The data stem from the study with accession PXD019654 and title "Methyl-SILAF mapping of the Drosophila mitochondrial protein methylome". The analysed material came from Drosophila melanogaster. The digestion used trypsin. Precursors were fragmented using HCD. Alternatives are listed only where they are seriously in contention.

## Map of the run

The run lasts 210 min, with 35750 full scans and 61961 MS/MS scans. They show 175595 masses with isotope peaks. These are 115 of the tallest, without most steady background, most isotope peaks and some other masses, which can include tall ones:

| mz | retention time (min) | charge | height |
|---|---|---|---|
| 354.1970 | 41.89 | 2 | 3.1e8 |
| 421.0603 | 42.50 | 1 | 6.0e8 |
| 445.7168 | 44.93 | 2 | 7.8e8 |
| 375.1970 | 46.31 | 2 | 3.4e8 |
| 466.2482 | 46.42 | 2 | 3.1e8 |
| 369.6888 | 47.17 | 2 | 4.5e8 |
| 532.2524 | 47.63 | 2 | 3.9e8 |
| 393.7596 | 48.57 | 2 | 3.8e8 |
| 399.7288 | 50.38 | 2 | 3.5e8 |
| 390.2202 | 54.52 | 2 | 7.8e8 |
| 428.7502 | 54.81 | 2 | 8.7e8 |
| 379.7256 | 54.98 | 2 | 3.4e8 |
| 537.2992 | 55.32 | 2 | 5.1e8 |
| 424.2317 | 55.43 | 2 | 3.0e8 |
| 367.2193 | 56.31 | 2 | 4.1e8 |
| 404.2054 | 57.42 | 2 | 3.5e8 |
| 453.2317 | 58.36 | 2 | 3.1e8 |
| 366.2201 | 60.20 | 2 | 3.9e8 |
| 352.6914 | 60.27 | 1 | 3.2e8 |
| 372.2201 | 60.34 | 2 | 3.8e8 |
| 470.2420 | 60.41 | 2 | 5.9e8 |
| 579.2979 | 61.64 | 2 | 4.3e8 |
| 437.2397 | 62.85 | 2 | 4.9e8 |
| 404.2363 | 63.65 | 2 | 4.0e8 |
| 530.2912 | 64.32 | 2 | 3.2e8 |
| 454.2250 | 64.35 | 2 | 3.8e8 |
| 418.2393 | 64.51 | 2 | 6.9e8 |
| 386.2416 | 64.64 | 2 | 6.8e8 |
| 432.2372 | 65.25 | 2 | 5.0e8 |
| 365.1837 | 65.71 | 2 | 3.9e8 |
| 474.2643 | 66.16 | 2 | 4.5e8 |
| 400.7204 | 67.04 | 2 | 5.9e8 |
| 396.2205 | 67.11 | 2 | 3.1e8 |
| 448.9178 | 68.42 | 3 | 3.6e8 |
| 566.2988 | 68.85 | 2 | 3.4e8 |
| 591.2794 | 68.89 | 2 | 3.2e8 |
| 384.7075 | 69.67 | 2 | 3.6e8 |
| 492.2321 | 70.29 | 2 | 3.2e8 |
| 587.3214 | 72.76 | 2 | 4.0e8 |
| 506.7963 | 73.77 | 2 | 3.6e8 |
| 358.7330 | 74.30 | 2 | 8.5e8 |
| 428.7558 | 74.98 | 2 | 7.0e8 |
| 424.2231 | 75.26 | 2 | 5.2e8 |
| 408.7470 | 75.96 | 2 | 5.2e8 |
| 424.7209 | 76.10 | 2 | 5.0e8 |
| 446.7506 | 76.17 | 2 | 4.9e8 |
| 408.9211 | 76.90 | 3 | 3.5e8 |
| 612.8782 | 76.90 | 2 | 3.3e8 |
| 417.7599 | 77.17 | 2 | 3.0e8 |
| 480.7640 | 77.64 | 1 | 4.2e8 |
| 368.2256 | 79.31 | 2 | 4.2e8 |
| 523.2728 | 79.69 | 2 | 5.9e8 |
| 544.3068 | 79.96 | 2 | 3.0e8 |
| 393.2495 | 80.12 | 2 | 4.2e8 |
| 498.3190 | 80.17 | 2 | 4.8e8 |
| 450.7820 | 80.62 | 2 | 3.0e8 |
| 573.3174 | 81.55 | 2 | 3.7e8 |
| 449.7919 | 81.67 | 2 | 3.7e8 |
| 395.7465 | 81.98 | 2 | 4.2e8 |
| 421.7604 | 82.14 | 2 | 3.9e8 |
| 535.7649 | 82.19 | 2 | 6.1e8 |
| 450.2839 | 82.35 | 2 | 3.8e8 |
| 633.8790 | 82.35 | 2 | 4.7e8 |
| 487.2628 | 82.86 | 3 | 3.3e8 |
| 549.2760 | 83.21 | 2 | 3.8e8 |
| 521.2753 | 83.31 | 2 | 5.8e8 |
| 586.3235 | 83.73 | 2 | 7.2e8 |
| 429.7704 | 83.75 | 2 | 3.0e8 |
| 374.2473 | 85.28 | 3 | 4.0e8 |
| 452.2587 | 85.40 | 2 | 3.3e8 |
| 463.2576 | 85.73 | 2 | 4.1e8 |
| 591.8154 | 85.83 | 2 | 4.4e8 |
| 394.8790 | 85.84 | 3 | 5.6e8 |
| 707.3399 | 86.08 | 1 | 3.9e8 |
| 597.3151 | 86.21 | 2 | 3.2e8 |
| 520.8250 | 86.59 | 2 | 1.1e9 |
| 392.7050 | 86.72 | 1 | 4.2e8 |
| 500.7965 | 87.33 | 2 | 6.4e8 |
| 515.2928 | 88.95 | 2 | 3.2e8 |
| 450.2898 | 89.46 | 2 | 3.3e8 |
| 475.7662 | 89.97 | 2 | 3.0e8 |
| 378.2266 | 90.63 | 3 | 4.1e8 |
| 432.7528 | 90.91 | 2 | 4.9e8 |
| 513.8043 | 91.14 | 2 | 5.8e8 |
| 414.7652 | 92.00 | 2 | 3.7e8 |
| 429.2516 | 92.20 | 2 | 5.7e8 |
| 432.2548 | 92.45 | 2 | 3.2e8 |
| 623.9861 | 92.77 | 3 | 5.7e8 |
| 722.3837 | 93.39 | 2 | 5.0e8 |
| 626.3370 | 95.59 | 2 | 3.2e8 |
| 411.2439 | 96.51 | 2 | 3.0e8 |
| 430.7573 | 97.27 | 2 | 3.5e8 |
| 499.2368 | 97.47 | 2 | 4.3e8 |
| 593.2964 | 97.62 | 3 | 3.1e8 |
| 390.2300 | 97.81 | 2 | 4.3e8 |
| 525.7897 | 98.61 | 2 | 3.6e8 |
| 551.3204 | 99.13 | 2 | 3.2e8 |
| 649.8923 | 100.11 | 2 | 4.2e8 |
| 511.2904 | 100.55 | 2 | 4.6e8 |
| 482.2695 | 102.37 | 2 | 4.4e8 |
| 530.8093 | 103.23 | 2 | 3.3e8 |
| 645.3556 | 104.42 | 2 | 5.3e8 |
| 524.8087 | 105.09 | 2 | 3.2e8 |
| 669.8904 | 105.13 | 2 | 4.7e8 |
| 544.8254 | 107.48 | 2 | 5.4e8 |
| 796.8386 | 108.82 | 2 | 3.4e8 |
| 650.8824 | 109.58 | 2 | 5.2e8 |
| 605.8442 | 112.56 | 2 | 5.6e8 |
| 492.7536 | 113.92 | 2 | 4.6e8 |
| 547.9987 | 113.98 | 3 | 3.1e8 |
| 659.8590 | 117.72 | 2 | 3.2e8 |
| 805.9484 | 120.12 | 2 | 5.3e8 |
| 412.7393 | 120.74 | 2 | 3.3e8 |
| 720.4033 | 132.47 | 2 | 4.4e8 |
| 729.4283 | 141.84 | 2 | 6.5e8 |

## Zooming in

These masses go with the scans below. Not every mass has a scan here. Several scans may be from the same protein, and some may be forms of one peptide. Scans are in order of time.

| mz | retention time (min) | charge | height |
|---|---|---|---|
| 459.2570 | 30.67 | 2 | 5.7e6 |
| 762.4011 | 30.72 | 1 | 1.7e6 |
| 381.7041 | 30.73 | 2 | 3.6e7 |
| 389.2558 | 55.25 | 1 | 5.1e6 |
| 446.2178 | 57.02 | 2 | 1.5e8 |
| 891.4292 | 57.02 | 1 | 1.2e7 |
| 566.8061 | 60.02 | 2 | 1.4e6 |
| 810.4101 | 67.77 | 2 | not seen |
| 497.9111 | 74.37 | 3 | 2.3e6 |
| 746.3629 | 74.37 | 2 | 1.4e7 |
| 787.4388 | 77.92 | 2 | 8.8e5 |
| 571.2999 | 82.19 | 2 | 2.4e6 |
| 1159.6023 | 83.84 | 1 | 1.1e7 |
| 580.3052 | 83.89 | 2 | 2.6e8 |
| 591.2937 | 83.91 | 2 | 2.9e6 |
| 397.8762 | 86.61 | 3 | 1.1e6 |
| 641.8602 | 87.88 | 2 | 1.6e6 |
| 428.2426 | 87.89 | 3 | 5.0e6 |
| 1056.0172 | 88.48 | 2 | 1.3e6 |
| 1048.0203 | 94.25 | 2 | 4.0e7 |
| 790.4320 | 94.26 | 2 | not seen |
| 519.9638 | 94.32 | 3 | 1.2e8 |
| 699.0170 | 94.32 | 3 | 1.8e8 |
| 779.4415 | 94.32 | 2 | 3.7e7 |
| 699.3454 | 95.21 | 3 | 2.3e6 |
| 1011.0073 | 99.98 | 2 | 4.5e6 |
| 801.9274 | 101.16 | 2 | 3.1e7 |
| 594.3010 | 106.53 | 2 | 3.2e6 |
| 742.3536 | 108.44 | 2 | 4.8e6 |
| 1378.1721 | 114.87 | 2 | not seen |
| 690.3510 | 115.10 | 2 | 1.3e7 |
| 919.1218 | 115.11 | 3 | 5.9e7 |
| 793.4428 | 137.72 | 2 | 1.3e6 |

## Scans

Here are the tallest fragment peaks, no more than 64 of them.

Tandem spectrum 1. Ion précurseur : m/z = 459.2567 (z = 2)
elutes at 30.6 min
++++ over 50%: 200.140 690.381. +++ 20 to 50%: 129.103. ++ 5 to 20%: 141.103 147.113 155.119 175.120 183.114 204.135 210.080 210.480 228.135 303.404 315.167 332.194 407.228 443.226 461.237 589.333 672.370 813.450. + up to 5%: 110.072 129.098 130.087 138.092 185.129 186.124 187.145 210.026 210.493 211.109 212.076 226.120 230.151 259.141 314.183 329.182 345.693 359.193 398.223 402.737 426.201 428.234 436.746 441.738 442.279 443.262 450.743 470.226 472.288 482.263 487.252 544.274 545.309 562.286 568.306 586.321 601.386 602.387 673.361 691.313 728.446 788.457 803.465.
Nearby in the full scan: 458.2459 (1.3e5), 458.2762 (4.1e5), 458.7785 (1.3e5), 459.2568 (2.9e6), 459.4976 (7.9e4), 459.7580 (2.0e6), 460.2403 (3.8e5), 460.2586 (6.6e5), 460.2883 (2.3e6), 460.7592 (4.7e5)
Assignments: 147.113 (y1) | 204.135 (y2) | 332.194 (y3) | 461.237 (y4) | 589.333 (y5) | 690.381 (y6) | 345.693 (y6 2+) | 803.465 (y7) | 228.135 (b2) | 329.182 (b3) | 586.321 (b5) | 129.103 (y1-H2O) | 130.087 (y1-NH3) | 186.124 (y2-H2O) | 314.183 (y3-H2O) | 315.167 (y3-NH3) | 443.226 (y4-H2O) | 672.370 (y6-H2O) | 211.109 (b2-NH3) | 568.306 (b5-H2O) | 200.140 (a2) | 450.743 (p-NH3 2+) | 230.151 (int TK) | 359.193 (int TKE) | 487.252 (int TKEQ)
Putative peptide: NITKEQGK
Probability correct: 99%
Protein: Probable methylmalonate-semialdehyde/malonate-semialdehyde dehydrogenase [acylating], mitochondrial (CG17896, Q7KW39)

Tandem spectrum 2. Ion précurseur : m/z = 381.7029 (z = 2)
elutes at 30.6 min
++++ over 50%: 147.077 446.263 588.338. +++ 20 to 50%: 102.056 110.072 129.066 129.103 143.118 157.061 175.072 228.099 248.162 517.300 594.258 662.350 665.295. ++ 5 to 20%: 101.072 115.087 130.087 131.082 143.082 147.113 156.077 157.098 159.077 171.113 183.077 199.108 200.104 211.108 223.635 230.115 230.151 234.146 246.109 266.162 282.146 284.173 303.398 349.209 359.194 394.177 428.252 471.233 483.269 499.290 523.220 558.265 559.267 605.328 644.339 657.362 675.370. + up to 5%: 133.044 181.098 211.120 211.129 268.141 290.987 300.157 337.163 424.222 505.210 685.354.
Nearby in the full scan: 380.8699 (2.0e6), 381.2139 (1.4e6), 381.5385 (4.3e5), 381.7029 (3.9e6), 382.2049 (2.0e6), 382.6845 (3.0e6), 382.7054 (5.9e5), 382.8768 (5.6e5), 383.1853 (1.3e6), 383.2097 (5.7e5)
Assignments: 147.113 (y1) | 248.162 (y2) | 349.209 (y3) | 446.263 (y4) | 223.635 (y4 2+) | 517.300 (y5) | 588.338 (y6) | 675.370 (y7) | 175.072 (b2) | 246.109 (b3) | 129.103 (y1-H2O) | 130.087 (y1-NH3) | 230.151 (y2-H2O) | 428.252 (y4-H2O) | 499.290 (y5-H2O) | 657.362 (y7-H2O) | 157.061 (b2-H2O) | 228.099 (b3-H2O) | 147.077 (a2) | 115.087 (int AA-CO) | 131.082 (int SA-CO) | 143.082 (int AA) | 159.077 (int SA) | 171.113 (int PT-CO) | 181.098 (int PT-H2O) | 199.108 (int PT) | 230.115 (int SAA) | 282.146 (int PTT-H2O) | 300.157 (int PTT)
Putative peptide: SSAAPTTK
Probability correct: 99%
Protein: Probable methylmalonate-semialdehyde/malonate-semialdehyde dehydrogenase [acylating], mitochondrial (CG17896, Q7KW39)

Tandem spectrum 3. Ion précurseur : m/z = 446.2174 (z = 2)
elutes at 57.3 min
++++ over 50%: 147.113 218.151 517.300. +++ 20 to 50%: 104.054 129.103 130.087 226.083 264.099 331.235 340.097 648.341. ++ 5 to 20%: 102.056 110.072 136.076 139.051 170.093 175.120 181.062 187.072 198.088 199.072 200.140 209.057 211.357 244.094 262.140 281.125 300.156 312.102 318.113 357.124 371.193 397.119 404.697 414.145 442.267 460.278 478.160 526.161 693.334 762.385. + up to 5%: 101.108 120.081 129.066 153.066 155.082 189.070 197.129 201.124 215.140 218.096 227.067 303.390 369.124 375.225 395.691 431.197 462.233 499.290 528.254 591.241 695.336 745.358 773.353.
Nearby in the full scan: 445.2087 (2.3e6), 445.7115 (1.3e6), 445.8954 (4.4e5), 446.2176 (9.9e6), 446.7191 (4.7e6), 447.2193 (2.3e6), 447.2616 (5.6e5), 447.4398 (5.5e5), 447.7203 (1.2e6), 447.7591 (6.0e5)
Assignments: 147.113 (y1) | 218.151 (y2) | 331.235 (y3) | 460.278 (y4) | 517.300 (y5) | 648.341 (y6) | 762.385 (y7) | 244.094 (b2) | 129.103 (y1-H2O) | 130.087 (y1-NH3) | 200.140 (y2-H2O) | 201.124 (y2-NH3) | 442.267 (y4-H2O) | 499.290 (y5-H2O) | 745.358 (y7-NH3) | 226.083 (b2-H2O) | 227.067 (b2-NH3) | 357.124 (b3-H2O) | 414.145 (b4-H2O) | 102.056 (a1) | 187.072 (int GE) | 189.070 (int MG) | 300.156 (int GEL) | 318.113 (int MGE) | 371.193 (int GELA) | 431.197 (int MGEL) | 101.108 (imm K) | 104.054 (imm M)
Putative peptide: ENMGELAK
Probability correct: 99%
Protein: Probable methylmalonate-semialdehyde/malonate-semialdehyde dehydrogenase [acylating], mitochondrial (CG17896, Q7KW39)

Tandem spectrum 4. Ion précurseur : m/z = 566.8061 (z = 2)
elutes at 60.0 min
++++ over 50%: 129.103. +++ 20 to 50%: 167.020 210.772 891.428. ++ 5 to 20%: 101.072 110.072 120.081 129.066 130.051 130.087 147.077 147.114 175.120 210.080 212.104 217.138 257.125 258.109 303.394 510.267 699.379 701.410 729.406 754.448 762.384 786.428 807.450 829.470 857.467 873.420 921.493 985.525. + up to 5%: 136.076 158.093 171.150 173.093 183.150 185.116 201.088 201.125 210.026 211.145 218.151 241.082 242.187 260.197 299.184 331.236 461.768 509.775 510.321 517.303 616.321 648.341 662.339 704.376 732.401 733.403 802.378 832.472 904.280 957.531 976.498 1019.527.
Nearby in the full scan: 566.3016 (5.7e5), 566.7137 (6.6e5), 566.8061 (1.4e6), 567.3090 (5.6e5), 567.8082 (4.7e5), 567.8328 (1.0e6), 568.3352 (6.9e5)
Relative to scan 3, the neutral mass is about 241.18 Da heavier. Recurring here: scan 3's y1, y2, y3, y5, y6 and y7.
Assignments: 147.114 (y1) | 218.151 (y2) | 331.236 (y3) | 517.303 (y5) | 648.341 (y6) | 762.384 (y7) | 891.428 (y8) | 1019.527 (y9) | 510.267 (y9 2+) | 242.187 (b2) | 616.321 (b5) | 802.378 (b7) | 129.103 (y1-H2O) | 130.087 (y1-NH3) | 201.125 (y2-NH3) | 873.420 (y8-H2O)
Putative peptide: IKENMGELAK
Probability correct: 99%
Protein: Probable methylmalonate-semialdehyde/malonate-semialdehyde dehydrogenase [acylating], mitochondrial (CG17896, Q7KW39)

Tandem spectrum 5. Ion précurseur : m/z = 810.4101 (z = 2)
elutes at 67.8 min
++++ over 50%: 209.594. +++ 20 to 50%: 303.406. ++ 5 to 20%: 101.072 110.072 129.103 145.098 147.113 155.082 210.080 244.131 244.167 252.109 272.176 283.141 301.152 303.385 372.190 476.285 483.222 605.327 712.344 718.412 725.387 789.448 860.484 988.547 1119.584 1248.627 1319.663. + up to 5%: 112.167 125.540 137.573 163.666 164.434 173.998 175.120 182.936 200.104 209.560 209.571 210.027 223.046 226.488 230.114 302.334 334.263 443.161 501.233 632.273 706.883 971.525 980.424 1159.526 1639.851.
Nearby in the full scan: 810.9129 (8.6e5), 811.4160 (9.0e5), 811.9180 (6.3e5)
Assignments: 147.113 (y1) | 476.285 (y4) | 605.327 (y5) | 718.412 (y6) | 789.448 (y7) | 860.484 (y8) | 988.547 (y9) | 1119.584 (y10) | 1248.627 (y11) | 1319.663 (y12) | 301.152 (b3) | 372.190 (b4) | 501.233 (b5) | 632.273 (b6) | 129.103 (y1-H2O) | 971.525 (y9-NH3) | 155.082 (b2-H2O) | 283.141 (b3-H2O) | 483.222 (b5-H2O) | 145.098 (a2) | 101.072 (imm Q)
Putative peptide: ATQAEMQAALESNKK
Probability correct: 99%
Protein: Probable methylmalonate-semialdehyde/malonate-semialdehyde dehydrogenase [acylating], mitochondrial (CG17896, Q7KW39)

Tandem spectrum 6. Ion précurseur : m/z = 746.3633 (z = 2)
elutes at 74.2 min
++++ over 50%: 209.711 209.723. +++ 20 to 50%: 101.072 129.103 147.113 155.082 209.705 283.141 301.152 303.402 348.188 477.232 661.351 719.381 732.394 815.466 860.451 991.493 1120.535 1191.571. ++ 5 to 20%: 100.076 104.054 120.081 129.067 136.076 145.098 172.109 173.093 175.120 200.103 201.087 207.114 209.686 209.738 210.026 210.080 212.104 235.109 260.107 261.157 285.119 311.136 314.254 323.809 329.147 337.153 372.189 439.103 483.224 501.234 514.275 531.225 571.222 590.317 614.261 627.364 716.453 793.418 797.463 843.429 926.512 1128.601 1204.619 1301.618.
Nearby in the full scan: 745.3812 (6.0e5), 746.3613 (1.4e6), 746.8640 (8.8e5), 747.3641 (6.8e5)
Relative to scan 5, this peptide measures about 128.09 Da lighter. Shared peaks include that scan's b3, b4, b5 and y1. Shifted by that mass: scan 5's y4 to 348.188 (y3 here), y5 to 477.232 (y4 here), y6 to 590.317 (y5 here), y7 to 661.351 (y6 here), y8 to 732.394 (y7 here).
Assignments: 147.113 (y1) | 261.157 (y2) | 348.188 (y3) | 477.232 (y4) | 590.317 (y5) | 661.351 (y6) | 732.394 (y7) | 860.451 (y8) | 991.493 (y9) | 1120.535 (y10) | 1191.571 (y11) | 173.093 (b2) | 301.152 (b3) | 372.189 (b4) | 501.234 (b5) | 129.103 (y1-H2O) | 843.429 (y8-NH3) | 1301.618 (y12-H2O) | 155.082 (b2-H2O) | 283.141 (b3-H2O) | 483.224 (b5-H2O) | 614.261 (b6-H2O) | 145.098 (a2) | 172.109 (int QA-CO) | 200.103 (int QA) | 201.087 (int AE) | 260.107 (int MQ) | 311.136 (int QAE-H2O) | 329.147 (int QAE) | 101.072 (imm Q) | 104.054 (imm M)
Putative peptide: ATQAEMQAALESNK
Probability correct: 99%
Protein: Probable methylmalonate-semialdehyde/malonate-semialdehyde dehydrogenase [acylating], mitochondrial (CG17896, Q7KW39)

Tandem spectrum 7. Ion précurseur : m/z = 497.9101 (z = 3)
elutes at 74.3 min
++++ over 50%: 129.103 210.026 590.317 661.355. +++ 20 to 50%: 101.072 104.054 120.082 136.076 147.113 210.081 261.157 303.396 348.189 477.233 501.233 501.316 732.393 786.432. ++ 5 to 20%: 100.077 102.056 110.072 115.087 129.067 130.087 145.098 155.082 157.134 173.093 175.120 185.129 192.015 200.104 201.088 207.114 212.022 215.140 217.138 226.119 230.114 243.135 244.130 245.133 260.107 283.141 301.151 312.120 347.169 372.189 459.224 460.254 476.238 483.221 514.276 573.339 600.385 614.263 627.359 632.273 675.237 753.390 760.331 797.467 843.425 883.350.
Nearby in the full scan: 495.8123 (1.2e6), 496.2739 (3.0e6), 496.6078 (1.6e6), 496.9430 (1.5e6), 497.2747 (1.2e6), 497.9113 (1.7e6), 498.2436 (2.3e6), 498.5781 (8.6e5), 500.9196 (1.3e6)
Same neutral mass as scan 6, in a different charge state and at about the same time. Recurring here: scan 6's b5, y1, y2, y3, y4, y5, y6 and y7.
Assignments: 147.113 (y1) | 261.157 (y2) | 348.189 (y3) | 477.233 (y4) | 590.317 (y5) | 661.355 (y6) | 732.393 (y7) | 173.093 (b2) | 301.151 (b3) | 372.189 (b4) | 501.233 (b5) | 632.273 (b6) | 760.331 (b7) | 129.103 (y1-H2O) | 130.087 (y1-NH3) | 244.130 (y2-NH3) | 459.224 (y4-H2O) | 230.114 (y4-H2O 2+) | 843.425 (y8-NH3) | 155.082 (b2-H2O) | 283.141 (b3-H2O) | 483.221 (b5-H2O) | 614.263 (b6-H2O) | 145.098 (a2) | 157.134 (int AL-CO) | 185.129 (int AL) | 200.104 (int QA) | 201.088 (int AE) | 215.140 (int LE-CO) | 243.135 (int LE) | 260.107 (int MQ) | 101.072 (imm Q) | 102.056 (imm E) | 104.054 (imm M)
Putative peptide: ATQAEMQAALESNK
Probability correct: 99%
Protein: Probable methylmalonate-semialdehyde/malonate-semialdehyde dehydrogenase [acylating], mitochondrial (CG17896, Q7KW39)

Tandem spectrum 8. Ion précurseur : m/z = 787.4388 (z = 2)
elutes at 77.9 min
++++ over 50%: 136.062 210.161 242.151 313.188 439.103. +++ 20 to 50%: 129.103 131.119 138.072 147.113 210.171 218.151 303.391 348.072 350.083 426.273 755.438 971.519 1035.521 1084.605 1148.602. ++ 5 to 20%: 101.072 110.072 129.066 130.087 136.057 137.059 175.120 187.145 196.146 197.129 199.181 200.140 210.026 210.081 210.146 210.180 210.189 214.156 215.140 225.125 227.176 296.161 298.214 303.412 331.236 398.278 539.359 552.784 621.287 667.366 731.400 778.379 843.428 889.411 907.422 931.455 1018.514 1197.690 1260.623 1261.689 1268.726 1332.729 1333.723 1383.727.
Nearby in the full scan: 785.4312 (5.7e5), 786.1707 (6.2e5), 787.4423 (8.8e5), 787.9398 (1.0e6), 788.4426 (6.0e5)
Against scan 4, the neutral mass is about 441.27 Da heavier. Recurring here: that scan's y1, y2 and y3.
Assignments: 147.113 (y1) | 218.151 (y2) | 331.236 (y3) | 778.379 (y7) | 907.422 (y8) | 1035.521 (y9) | 1148.602 (y10) | 1261.689 (y11) | 1332.729 (y12) | 242.151 (b2) | 313.188 (b3) | 426.273 (b4) | 539.359 (b5) | 129.103 (y1-H2O) | 130.087 (y1-NH3) | 200.140 (y2-H2O) | 843.428 (y8-CH4SO) | 889.411 (y8-H2O) | 971.519 (y9-CH4SO) | 1084.605 (y10-CH4SO) | 1197.690 (y11-CH4SO) | 1268.726 (y12-CH4SO) | 225.125 (b2-NH3) | 296.161 (b3-NH3) | 214.156 (a2) | 398.278 (a4) | 755.438 (p-CH4SO 2+) | 298.214 (int ALI) | 101.072 (imm Q) | 1333.723 (y12 isotope)
Putative peptide: LQALIKENM[Oxidation]GELAK
Probability correct: 99%
Protein: Probable methylmalonate-semialdehyde/malonate-semialdehyde dehydrogenase [acylating], mitochondrial (CG17896, Q7KW39)

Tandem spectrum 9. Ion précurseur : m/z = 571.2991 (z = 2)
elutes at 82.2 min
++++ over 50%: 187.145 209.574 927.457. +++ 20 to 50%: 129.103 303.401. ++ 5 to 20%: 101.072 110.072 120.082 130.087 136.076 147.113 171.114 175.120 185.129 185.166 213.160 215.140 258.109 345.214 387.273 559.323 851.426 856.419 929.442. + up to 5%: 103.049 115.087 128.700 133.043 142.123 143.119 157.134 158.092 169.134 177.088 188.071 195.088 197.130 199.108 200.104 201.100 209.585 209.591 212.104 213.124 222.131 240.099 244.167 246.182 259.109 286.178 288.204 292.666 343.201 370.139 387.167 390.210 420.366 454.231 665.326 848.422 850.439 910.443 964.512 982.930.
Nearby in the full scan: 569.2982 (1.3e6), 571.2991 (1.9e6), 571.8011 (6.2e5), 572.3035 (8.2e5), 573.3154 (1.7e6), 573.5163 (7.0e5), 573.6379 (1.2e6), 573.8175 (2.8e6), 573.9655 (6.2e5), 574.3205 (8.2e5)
Assignments: 175.120 (y1) | 288.204 (y2) | 387.273 (y3) | 559.323 (y5) | 856.419 (y8) | 927.457 (y9) | 215.140 (b2) | 286.178 (b3) | 454.231 (b5) | 158.092 (y1-NH3) | 197.130 (b2-H2O) | 187.145 (a2) | 157.134 (int LA-CO) | 185.129 (int LA) | 185.166 (int VL-CO) | 213.160 (int VL) | 240.099 (int AD[Dehydrated]A) | 258.109 (int AEG)
Putative peptide: TLAD[Dehydrated]AEGDVLR
Probability correct: 70%
Alternative assignments: TLADAE[Dehydrated]GDVLR (confidence 20%)
The peaks do not settle the modification site.
Protein: Probable methylmalonate-semialdehyde/malonate-semialdehyde dehydrogenase [acylating], mitochondrial (CG17896, Q7KW39)

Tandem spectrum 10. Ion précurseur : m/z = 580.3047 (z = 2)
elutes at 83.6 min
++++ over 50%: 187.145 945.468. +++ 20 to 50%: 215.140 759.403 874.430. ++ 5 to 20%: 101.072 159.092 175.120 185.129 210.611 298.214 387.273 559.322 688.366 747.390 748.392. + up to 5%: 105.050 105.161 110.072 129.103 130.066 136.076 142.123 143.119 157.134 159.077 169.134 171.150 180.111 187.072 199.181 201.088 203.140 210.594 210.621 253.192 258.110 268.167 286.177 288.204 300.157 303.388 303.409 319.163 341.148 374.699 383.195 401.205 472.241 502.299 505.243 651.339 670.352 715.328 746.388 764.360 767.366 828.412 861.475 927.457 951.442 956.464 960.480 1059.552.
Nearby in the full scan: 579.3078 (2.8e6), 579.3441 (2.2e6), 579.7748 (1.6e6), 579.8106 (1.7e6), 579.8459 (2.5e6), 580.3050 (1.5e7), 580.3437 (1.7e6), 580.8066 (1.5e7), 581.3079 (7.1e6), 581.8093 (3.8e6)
Assignments: 175.120 (y1) | 288.204 (y2) | 387.273 (y3) | 502.299 (y4) | 559.322 (y5) | 688.366 (y6) | 759.403 (y7) | 874.430 (y8) | 945.468 (y9) | 215.140 (b2) | 286.177 (b3) | 401.205 (b4) | 472.241 (b5) | 670.352 (y6-H2O) | 927.457 (y9-H2O) | 268.167 (b3-H2O) | 383.195 (b4-H2O) | 187.145 (a2) | 157.134 (int LA-CO) | 159.077 (int AD-CO) | 185.129 (int LA) | 187.072 (int AD) | 201.088 (int AE) | 258.110 (int ADA) | 300.157 (int LAD)
Putative peptide: TLADAEGDVLR
Probability correct: 99%
Protein: Probable methylmalonate-semialdehyde/malonate-semialdehyde dehydrogenase [acylating], mitochondrial (CG17896, Q7KW39)

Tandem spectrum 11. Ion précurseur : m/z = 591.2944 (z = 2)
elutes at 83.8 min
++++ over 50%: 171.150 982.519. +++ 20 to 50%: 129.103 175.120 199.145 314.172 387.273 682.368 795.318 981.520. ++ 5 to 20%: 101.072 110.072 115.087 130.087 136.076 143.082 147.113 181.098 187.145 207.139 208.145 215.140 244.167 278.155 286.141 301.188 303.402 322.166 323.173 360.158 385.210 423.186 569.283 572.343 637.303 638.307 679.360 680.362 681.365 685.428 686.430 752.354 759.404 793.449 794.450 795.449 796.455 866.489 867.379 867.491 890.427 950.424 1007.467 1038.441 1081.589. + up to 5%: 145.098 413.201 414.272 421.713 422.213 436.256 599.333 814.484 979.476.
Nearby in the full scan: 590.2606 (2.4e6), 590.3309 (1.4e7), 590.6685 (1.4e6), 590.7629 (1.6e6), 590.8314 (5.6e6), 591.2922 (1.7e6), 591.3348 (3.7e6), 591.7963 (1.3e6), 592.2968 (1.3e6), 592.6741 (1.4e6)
Assignments: 175.120 (y1) | 387.273 (y3) | 759.404 (y7) | 215.140 (b2) | 423.186 (b4) | 795.318 (b8) | 1007.467 (b10) | 950.424 (y9-NH3) | 187.145 (a2) | 979.476 (a10)
Putative peptide: TLADAEGDVLR plus a sodium ion in place of a proton (+21.982 Da), site not determined
Probability correct: 25%
Alternative assignments: anything else (confidence 75%)
Protein: Probable methylmalonate-semialdehyde/malonate-semialdehyde dehydrogenase [acylating], mitochondrial (CG17896, Q7KW39), if the peptide is right

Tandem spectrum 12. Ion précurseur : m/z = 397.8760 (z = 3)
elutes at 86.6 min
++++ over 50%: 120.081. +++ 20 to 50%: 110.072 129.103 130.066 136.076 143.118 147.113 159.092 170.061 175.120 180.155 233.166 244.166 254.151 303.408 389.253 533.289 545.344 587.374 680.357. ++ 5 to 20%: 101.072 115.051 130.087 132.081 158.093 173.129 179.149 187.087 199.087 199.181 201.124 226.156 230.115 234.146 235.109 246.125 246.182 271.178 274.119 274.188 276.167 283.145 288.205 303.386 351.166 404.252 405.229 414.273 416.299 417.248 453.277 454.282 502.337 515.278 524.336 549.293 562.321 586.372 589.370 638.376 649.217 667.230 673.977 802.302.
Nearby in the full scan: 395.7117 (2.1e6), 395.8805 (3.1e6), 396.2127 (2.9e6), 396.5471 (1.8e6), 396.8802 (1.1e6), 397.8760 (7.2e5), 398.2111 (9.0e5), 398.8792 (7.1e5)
Assignments: 175.120 (y1) | 276.167 (y2) | 389.253 (y3) | 502.337 (y4) | 589.370 (y5) | 274.119 (b2) | 158.093 (y1-NH3) | 246.125 (a2) | 101.072 (imm Q) | 159.092 (imm W)
Putative peptide: SWSNQSILTR
Probability correct: 98%
Protein: Probable methylmalonate-semialdehyde/malonate-semialdehyde dehydrogenase [acylating], mitochondrial (CG17896, Q7KW39)

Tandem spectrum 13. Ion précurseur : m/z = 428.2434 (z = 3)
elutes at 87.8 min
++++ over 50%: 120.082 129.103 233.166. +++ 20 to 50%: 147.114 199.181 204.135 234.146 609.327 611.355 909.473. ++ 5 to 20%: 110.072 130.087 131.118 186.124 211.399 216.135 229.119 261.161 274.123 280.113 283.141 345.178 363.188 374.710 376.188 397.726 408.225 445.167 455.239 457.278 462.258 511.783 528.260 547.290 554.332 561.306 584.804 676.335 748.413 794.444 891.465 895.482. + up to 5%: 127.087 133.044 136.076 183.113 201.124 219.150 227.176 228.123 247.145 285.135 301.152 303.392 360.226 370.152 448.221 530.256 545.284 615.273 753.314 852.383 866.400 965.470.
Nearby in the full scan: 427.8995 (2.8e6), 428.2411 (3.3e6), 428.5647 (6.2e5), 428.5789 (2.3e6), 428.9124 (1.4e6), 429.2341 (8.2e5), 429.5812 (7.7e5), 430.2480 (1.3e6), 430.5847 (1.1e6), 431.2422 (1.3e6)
Assignments: 147.114 (y1) | 234.146 (y2) | 363.188 (y3) | 462.258 (y4) | 609.327 (y5) | 794.444 (y7) | 397.726 (y7 2+) | 909.473 (y8) | 455.239 (y8 2+) | 511.783 (y9 2+) | 261.161 (b2) | 129.103 (y1-H2O) | 130.087 (y1-NH3) | 216.135 (y2-H2O) | 345.178 (y3-H2O) | 891.465 (y8-H2O) | 233.166 (a2) | 186.124 (int GK) | 201.124 (int ID-CO) | 219.150 (int FV-CO) | 229.119 (int ID) | 247.145 (int FV) | 301.152 (int DGK) | 376.188 (int FID) | 448.221 (int DGKF) | 120.082 (imm F)
Putative peptide: LFIDGKFVESK
Probability correct: 99%
Protein: Probable methylmalonate-semialdehyde/malonate-semialdehyde dehydrogenase [acylating], mitochondrial (CG17896, Q7KW39)
Probable second peptide in the scan: ILC[Carbamidomethyl]FHGPPGVGK [z=3] - 204.135 (y2) | 227.176 (b2) | 360.226 (y4) | 457.278 (y5) | 554.332 (y6) | 611.355 (y7) | 748.413 (y8) | 895.482 (y9)

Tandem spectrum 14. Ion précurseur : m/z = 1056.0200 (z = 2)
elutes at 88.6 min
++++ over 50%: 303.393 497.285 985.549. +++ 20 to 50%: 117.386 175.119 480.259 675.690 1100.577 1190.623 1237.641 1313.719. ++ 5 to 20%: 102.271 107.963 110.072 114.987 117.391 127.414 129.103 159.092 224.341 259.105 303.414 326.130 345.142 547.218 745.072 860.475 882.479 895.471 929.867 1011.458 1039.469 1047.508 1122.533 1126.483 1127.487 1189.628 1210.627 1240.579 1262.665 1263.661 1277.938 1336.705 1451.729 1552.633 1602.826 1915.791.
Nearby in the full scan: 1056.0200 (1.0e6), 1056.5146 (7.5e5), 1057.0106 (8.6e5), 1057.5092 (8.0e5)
Assignments: 175.119 (y1) | 985.549 (y9) | 1100.577 (y10) | 1237.641 (y11) | 1336.705 (y12) | 1451.729 (y13) | 345.142 (b3) | 547.218 (b4) | 1011.458 (b8) | 1126.483 (b9) | 1047.508 (p-NH3 2+) | 110.072 (imm H) | 159.092 (imm W) | 1127.487 (b9 isotope)
Putative peptide: TNEW[Oxidation]IDVHDPATNQVVTR
Probability correct: 40%
Alternative assignments: anything else (confidence 60%)
Protein: Probable methylmalonate-semialdehyde/malonate-semialdehyde dehydrogenase [acylating], mitochondrial (CG17896, Q7KW39), if the peptide is right

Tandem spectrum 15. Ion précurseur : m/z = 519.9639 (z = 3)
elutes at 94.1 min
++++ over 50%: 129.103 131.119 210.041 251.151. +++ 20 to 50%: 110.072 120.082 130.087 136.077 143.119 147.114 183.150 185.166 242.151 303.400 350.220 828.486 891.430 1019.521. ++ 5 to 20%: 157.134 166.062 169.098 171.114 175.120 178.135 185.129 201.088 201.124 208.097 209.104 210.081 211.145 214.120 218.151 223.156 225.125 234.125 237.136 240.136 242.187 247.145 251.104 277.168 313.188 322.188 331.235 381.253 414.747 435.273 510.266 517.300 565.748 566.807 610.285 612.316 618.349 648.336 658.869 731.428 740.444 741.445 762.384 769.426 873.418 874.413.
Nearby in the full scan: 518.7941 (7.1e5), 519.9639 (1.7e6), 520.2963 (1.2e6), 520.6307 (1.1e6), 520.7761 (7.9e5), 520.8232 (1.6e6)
Against scan 8, the neutral mass is about 15.99 Da lighter. The peaks in common include that scan's b2, b3, y1, y2 and y3. Moved by the same mass: that scan's y7 to 762.384, y8 to 891.430, y9 to 1019.521.
Assignments: 147.114 (y1) | 218.151 (y2) | 331.235 (y3) | 517.300 (y5) | 648.336 (y6) | 762.384 (y7) | 891.430 (y8) | 1019.521 (y9) | 510.266 (y9 2+) | 566.807 (y10 2+) | 658.869 (y12 2+) | 242.151 (b2) | 313.188 (b3) | 129.103 (y1-H2O) | 130.087 (y1-NH3) | 201.124 (y2-NH3) | 873.418 (y8-H2O) | 225.125 (b2-NH3)
Putative peptide: LQALIKENMGELAK
Probability correct: 99%
Protein: Probable methylmalonate-semialdehyde/malonate-semialdehyde dehydrogenase [acylating], mitochondrial (CG17896, Q7KW39)

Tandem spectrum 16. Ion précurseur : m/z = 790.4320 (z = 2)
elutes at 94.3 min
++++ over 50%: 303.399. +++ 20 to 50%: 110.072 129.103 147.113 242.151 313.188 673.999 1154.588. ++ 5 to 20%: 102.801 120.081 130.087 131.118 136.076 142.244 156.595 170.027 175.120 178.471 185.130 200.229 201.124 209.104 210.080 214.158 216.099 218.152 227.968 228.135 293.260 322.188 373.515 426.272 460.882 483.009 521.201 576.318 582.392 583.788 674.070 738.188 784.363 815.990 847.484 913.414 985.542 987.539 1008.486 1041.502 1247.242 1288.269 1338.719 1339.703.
Compared with scan 15, this peptide measures about 21.98 Da heavier. The peaks in common include that scan's b2, b3, y1 and y2. Shifted by that mass: that scan's y7 to 784.363, y8 to 913.414, y9 to 1041.502.
Assignments: 147.113 (y1) | 218.152 (y2) | 784.363 (y7) | 913.414 (y8) | 1041.502 (y9) | 1154.588 (y10) | 1338.719 (y12) | 242.151 (b2) | 313.188 (b3) | 426.272 (b4) | 129.103 (y1-H2O) | 130.087 (y1-NH3) | 201.124 (y2-NH3) | 214.158 (a2)
Putative peptide: LQALIKENMGELAK + a sodium ion in place of a proton (+21.982 Da) (site open)
Probability correct: 90%
Protein: Probable methylmalonate-semialdehyde/malonate-semialdehyde dehydrogenase [acylating], mitochondrial (CG17896, Q7KW39)

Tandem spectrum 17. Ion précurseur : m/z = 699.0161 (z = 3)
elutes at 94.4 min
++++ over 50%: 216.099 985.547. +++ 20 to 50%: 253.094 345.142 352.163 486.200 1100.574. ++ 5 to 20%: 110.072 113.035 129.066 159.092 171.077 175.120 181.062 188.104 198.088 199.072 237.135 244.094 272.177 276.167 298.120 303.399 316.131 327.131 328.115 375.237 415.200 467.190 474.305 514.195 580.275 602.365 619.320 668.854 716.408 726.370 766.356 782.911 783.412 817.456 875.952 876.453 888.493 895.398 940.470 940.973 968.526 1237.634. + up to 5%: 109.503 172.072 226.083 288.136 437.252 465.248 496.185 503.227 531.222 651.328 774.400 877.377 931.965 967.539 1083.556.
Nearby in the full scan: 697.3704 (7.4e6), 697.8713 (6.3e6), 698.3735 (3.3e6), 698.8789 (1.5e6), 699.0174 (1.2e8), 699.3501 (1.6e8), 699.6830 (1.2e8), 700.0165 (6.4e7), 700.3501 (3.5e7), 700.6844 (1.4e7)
Assignments: 175.120 (y1) | 276.167 (y2) | 375.237 (y3) | 474.305 (y4) | 602.365 (y5) | 716.408 (y6) | 817.456 (y7) | 888.493 (y8) | 985.547 (y9) | 1100.574 (y10) | 1237.634 (y11) | 619.320 (y11 2+) | 668.854 (y12 2+) | 726.370 (y13 2+) | 782.911 (y14 2+) | 875.952 (y15 2+) | 940.470 (y16 2+) | 216.099 (b2) | 345.142 (b3) | 531.222 (b4) | 967.539 (y9-H2O) | 968.526 (y9-NH3) | 1083.556 (y10-NH3) | 774.400 (y14-NH3 2+) | 931.965 (y16-NH3 2+) | 198.088 (b2-H2O) | 199.072 (b2-NH3) | 327.131 (b3-H2O) | 328.115 (b3-NH3) | 514.195 (b4-NH3) | 188.104 (a2) | 503.227 (a4) | 226.083 (int NE-H2O) | 237.135 (int VH) | 244.094 (int NE) | 253.094 (int HD) | 288.136 (int EW-CO) | 298.120 (int EW-H2O) | 316.131 (int EW) | 352.163 (int DVH) | 415.200 (int WID) | 465.248 (int IDVH) | 467.190 (int DVHD) | 110.072 (imm H) | 159.092 (imm W) | 783.412 (y14 2+ isotope) | 876.453 (y15 2+ isotope) | 940.973 (y16 2+ isotope)
Putative peptide: TNEWIDVHDPATNQVVTR
Probability correct: 99%
Protein: Probable methylmalonate-semialdehyde/malonate-semialdehyde dehydrogenase [acylating], mitochondrial (CG17896, Q7KW39)

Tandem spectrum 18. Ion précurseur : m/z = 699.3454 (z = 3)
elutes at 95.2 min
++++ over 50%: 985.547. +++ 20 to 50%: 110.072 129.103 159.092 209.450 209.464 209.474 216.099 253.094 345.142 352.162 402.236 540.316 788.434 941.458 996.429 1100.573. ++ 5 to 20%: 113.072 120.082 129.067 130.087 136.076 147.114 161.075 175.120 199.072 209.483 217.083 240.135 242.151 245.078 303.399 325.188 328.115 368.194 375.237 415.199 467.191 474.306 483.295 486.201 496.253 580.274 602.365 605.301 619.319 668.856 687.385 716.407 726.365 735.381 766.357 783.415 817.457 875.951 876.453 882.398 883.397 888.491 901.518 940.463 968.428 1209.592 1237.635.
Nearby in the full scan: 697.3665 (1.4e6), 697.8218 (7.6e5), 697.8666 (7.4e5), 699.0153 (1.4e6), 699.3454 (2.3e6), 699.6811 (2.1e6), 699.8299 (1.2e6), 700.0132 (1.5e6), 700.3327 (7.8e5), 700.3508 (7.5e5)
Assignments: 175.120 (y1) | 375.237 (y3) | 474.306 (y4) | 602.365 (y5) | 716.407 (y6) | 817.457 (y7) | 888.491 (y8) | 985.547 (y9) | 1100.573 (y10) | 1237.635 (y11) | 619.319 (y11 2+) | 668.856 (y12 2+) | 726.365 (y13 2+) | 875.951 (y15 2+) | 216.099 (b2) | 345.142 (b3) | 199.072 (b2-NH3) | 328.115 (b3-NH3) | 352.162 (int DVH) | 415.199 (int WID) | 467.191 (int DVHD) | 110.072 (imm H) | 159.092 (imm W) | 876.453 (y15 2+ isotope)
Putative peptide: TNEWIDVHDPATNQVVTR at M+1
Probability correct: 85%
Alternative assignments: anything else (confidence 15%)
Protein: Probable methylmalonate-semialdehyde/malonate-semialdehyde dehydrogenase [acylating], mitochondrial (CG17896, Q7KW39)

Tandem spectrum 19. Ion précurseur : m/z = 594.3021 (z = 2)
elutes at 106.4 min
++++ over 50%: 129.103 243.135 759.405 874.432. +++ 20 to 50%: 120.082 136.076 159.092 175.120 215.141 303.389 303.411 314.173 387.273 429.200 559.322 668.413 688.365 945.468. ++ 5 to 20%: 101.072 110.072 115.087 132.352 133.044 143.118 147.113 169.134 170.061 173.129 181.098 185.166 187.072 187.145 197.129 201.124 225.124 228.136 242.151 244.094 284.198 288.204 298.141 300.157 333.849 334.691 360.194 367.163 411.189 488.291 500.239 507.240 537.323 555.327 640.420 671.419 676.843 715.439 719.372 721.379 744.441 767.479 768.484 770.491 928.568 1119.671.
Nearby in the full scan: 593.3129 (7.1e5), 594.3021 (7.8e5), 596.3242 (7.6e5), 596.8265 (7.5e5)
Against scan 10, the neutral mass is about 27.99 Da heavier. The peaks in common include scan 10's y1, y2, y3, y5, y6, y7, y8 and y9. Moved by the same mass: that scan's b2 to 243.135, b3 to 314.173, b4 to 429.200, b5 to 500.239.
Assignments: 175.120 (y1) | 288.204 (y2) | 387.273 (y3) | 559.322 (y5) | 688.365 (y6) | 759.405 (y7) | 874.432 (y8) | 945.468 (y9) | 243.135 (b2) | 314.173 (b3) | 429.200 (b4) | 500.239 (b5) | 225.124 (b2-H2O) | 411.189 (b4-H2O) | 215.141 (a2) | 187.072 (int AD) | 300.157 (int LAD)
Putative peptide: [Formyl]-TLADAEGDVLR
Probability correct: 85%
Alternative assignments: anything else (confidence 15%)
Protein: Probable methylmalonate-semialdehyde/malonate-semialdehyde dehydrogenase [acylating], mitochondrial (CG17896, Q7KW39)

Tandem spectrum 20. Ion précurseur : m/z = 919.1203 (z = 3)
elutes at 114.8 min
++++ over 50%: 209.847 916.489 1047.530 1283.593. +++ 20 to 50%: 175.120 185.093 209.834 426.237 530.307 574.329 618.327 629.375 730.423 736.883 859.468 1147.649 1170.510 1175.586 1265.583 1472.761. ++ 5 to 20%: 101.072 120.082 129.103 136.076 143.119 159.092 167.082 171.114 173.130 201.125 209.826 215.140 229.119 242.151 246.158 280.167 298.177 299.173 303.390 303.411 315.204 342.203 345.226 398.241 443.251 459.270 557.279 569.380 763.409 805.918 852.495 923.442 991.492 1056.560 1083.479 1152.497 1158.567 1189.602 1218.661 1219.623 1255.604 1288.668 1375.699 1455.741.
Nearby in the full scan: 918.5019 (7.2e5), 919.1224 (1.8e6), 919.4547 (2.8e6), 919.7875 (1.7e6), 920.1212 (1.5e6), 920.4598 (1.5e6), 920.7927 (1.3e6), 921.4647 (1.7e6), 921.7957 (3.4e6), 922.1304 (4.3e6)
Assignments: 175.120 (y1) | 246.158 (y2) | 345.226 (y3) | 459.270 (y4) | 530.307 (y5) | 629.375 (y6) | 730.423 (y7) | 859.468 (y8) | 916.489 (y9) | 1047.530 (y10) | 1175.586 (y11) | 1288.668 (y12) | 1375.699 (y13) | 1472.761 (y14) | 736.883 (y14 2+) | 171.114 (b2) | 299.173 (b3) | 398.241 (b4) | 763.409 (b7) | 923.442 (b8) | 1083.479 (b9) | 1170.510 (b10) | 1283.593 (b11) | 1255.604 (b23 2+) | 1158.567 (y11-NH3) | 1455.741 (y14-NH3) | 1152.497 (b10-H2O) | 1265.583 (b11-H2O) | 143.119 (a2) | 167.082 (int PS-H2O) | 173.130 (int SI-CO) | 185.093 (int PS) | 201.125 (int SI) | 229.119 (int VE) | 242.151 (int LQ) | 280.167 (int SIP-H2O) | 298.177 (int SIP) | 426.237 (int PSLQ) | 557.279 (int PSLQM) | 101.072 (imm Q)
Putative peptide: GLQVVEHC[Carbamidomethyl]C[Carbamidomethyl]SIPSLQMGETVANVAR
Probability correct: 99%
Protein: Probable methylmalonate-semialdehyde/malonate-semialdehyde dehydrogenase [acylating], mitochondrial (CG17896, Q7KW39)

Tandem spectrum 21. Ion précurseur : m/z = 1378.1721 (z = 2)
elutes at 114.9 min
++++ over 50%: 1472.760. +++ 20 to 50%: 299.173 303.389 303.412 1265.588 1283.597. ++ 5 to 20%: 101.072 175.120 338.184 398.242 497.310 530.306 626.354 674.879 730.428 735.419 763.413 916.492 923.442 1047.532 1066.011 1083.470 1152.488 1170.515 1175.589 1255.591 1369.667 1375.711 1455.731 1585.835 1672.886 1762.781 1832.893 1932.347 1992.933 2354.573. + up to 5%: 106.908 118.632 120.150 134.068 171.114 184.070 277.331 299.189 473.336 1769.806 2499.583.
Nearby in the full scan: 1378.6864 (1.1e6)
The same neutral mass as scan 20, at another charge and at about the same time. Shared peaks include that scan's y1, y5, y7, y9, y10, y11, y13 and y14.
Assignments: 175.120 (y1) | 530.306 (y5) | 730.428 (y7) | 916.492 (y9) | 1047.532 (y10) | 1175.589 (y11) | 1375.711 (y13) | 1472.760 (y14) | 1585.835 (y15) | 1672.886 (y16) | 1832.893 (y17) | 1992.933 (y18) | 171.114 (b2) | 299.173 (b3) | 398.242 (b4) | 497.310 (b5) | 626.354 (b6) | 763.413 (b7) | 923.442 (b8) | 1083.470 (b9) | 1170.515 (b10) | 1283.597 (b11) | 1255.591 (b23 2+) | 1455.731 (y14-NH3) | 1152.488 (b10-H2O) | 1265.588 (b11-H2O) | 735.419 (a7) | 1369.667 (p-NH3 2+) | 101.072 (imm Q)
Putative peptide: GLQVVEHC[Carbamidomethyl]C[Carbamidomethyl]SIPSLQMGETVANVAR
Probability correct: 99%
Protein: Probable methylmalonate-semialdehyde/malonate-semialdehyde dehydrogenase [acylating], mitochondrial (CG17896, Q7KW39)

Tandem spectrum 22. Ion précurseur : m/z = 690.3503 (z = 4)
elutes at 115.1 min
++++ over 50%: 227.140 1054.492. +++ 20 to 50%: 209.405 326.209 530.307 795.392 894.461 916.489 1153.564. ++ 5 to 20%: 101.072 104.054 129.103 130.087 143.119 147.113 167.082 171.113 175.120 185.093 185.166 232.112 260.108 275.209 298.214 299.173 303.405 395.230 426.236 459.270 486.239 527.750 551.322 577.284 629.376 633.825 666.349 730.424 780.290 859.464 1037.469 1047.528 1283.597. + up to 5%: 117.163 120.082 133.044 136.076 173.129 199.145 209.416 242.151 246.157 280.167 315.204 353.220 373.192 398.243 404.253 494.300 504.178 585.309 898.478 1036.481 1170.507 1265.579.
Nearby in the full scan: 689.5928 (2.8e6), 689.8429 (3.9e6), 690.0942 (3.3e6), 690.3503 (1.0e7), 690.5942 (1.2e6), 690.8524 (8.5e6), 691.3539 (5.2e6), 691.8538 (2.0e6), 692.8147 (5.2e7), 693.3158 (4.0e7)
Assignments: 175.120 (y1) | 246.157 (y2) | 459.270 (y4) | 530.307 (y5) | 629.376 (y6) | 730.424 (y7) | 859.464 (y8) | 916.489 (y9) | 1047.528 (y10) | 171.113 (b2) | 299.173 (b3) | 398.243 (b4) | 1170.507 (b10) | 1283.597 (b11) | 898.478 (y9-H2O) | 1265.579 (b11-H2O) | 143.119 (a2) | 373.192 (int LQM) | 426.236 (int PSLQ) | 101.072 (imm Q) | 104.054 (imm M) | 133.044 (imm C(cam))
Putative peptide: GLQVVEHC[Carbamidomethyl]C[Carbamidomethyl]SIPSLQMGETVANVAR at M+3
Probability correct: 90%
Protein: Probable methylmalonate-semialdehyde/malonate-semialdehyde dehydrogenase [acylating], mitochondrial (CG17896, Q7KW39)

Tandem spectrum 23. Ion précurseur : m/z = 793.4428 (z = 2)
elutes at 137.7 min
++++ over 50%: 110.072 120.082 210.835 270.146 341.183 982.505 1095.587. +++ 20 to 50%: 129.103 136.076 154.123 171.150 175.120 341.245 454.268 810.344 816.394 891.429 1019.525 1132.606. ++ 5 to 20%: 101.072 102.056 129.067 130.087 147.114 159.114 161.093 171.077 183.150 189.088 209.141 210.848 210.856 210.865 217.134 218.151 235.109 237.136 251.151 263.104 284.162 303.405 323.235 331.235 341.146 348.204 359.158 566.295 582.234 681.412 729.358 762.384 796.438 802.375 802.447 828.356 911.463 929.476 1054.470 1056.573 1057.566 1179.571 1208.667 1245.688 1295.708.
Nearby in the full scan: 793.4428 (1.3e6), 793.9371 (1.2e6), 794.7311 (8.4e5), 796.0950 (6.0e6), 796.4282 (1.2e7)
Relative to scan 15, the neutral mass is about 28.00 Da heavier. Recurring here: that scan's y1, y2, y3, y7, y8 and y9. Moved by the same mass: that scan's b2 to 270.146, b3 to 341.183.
Assignments: 147.114 (y1) | 218.151 (y2) | 331.235 (y3) | 762.384 (y7) | 891.429 (y8) | 1019.525 (y9) | 1132.606 (y10) | 1245.688 (y11) | 270.146 (b2) | 341.183 (b3) | 454.268 (b4) | 129.103 (y1-H2O) | 130.087 (y1-NH3) | 101.072 (imm Q) | 102.056 (imm E)
Putative peptide: [Formyl]-LQALIKENMGELAK
Probability correct: 90%
Protein: Probable methylmalonate-semialdehyde/malonate-semialdehyde dehydrogenase [acylating], mitochondrial (CG17896, Q7KW39)

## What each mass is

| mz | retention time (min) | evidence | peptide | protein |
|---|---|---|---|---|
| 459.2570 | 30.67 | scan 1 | NITKEQGK | CG17896 |
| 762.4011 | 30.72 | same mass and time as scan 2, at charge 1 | SSAAPTTK | CG17896 |
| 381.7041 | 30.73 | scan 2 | SSAAPTTK | CG17896 |
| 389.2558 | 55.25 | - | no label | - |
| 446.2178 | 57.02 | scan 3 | ENMGELAK | CG17896 |
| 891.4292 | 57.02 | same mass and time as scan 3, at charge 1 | ENMGELAK | CG17896 |
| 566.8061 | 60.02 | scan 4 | IKENMGELAK | CG17896 |
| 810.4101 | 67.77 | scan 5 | ATQAEMQAALESNKK | CG17896 |
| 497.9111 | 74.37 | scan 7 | ATQAEMQAALESNK | CG17896 |
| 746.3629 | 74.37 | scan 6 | ATQAEMQAALESNK | CG17896 |
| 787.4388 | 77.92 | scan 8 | LQALIKENM[Oxidation]GELAK | CG17896 |
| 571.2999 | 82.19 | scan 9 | TLAD[Dehydrated]AEGDVLR (site uncertain) | CG17896 |
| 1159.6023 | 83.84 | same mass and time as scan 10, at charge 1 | TLADAEGDVLR | CG17896 |
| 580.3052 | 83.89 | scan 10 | TLADAEGDVLR | CG17896 |
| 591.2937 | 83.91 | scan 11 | TLADAEGDVLR + a sodium ion in place of a proton (+21.982 Da) (site open) (only a guess) | CG17896, if the peptide is right |
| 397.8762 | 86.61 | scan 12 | SWSNQSILTR | CG17896 |
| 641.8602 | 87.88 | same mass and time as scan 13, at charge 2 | LFIDGKFVESK | CG17896 |
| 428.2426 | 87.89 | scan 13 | LFIDGKFVESK | CG17896 |
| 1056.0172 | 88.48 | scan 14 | TNEW[Oxidation]IDVHDPATNQVVTR (only a guess) | CG17896, if the peptide is right |
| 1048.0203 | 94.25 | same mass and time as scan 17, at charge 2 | TNEWIDVHDPATNQVVTR | CG17896 |
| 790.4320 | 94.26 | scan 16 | LQALIKENMGELAK with a sodium ion in place of a proton (+21.982 Da) (unlocalised) | CG17896 |
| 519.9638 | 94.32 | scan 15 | LQALIKENMGELAK | CG17896 |
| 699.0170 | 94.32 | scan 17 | TNEWIDVHDPATNQVVTR | CG17896 |
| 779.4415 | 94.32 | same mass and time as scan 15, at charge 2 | LQALIKENMGELAK | CG17896 |
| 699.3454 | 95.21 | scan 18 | TNEWIDVHDPATNQVVTR at M+1 | CG17896 |
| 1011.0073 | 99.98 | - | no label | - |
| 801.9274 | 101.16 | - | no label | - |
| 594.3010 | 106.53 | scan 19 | [Formyl]-TLADAEGDVLR | CG17896 |
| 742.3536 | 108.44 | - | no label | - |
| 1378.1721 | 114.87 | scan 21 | GLQVVEHC[Carbamidomethyl]C[Carbamidomethyl]SIPSLQMGETVANVAR | CG17896 |
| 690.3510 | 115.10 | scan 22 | GLQVVEHC[Carbamidomethyl]C[Carbamidomethyl]SIPSLQMGETVANVAR at M+3 | CG17896 |
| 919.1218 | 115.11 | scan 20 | GLQVVEHC[Carbamidomethyl]C[Carbamidomethyl]SIPSLQMGETVANVAR | CG17896 |
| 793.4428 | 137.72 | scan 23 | [Formyl]-LQALIKENMGELAK | CG17896 |

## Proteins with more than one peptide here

- Scans 1, 2, 3, 4, 5, 6, 7, 8, 9, 10, 12, 13, 15, 16, 17, 18, 19, 20, 21, 22 and 23: 12 peptides of Probable methylmalonate-semialdehyde/malonate-semialdehyde dehydrogenase [acylating], mitochondrial (CG17896, Q7KW39). These scans cover residues 20-56, 60-74, 78-87 and 94-151 of its 520 residues. Scans 11 and 14 may belong here too.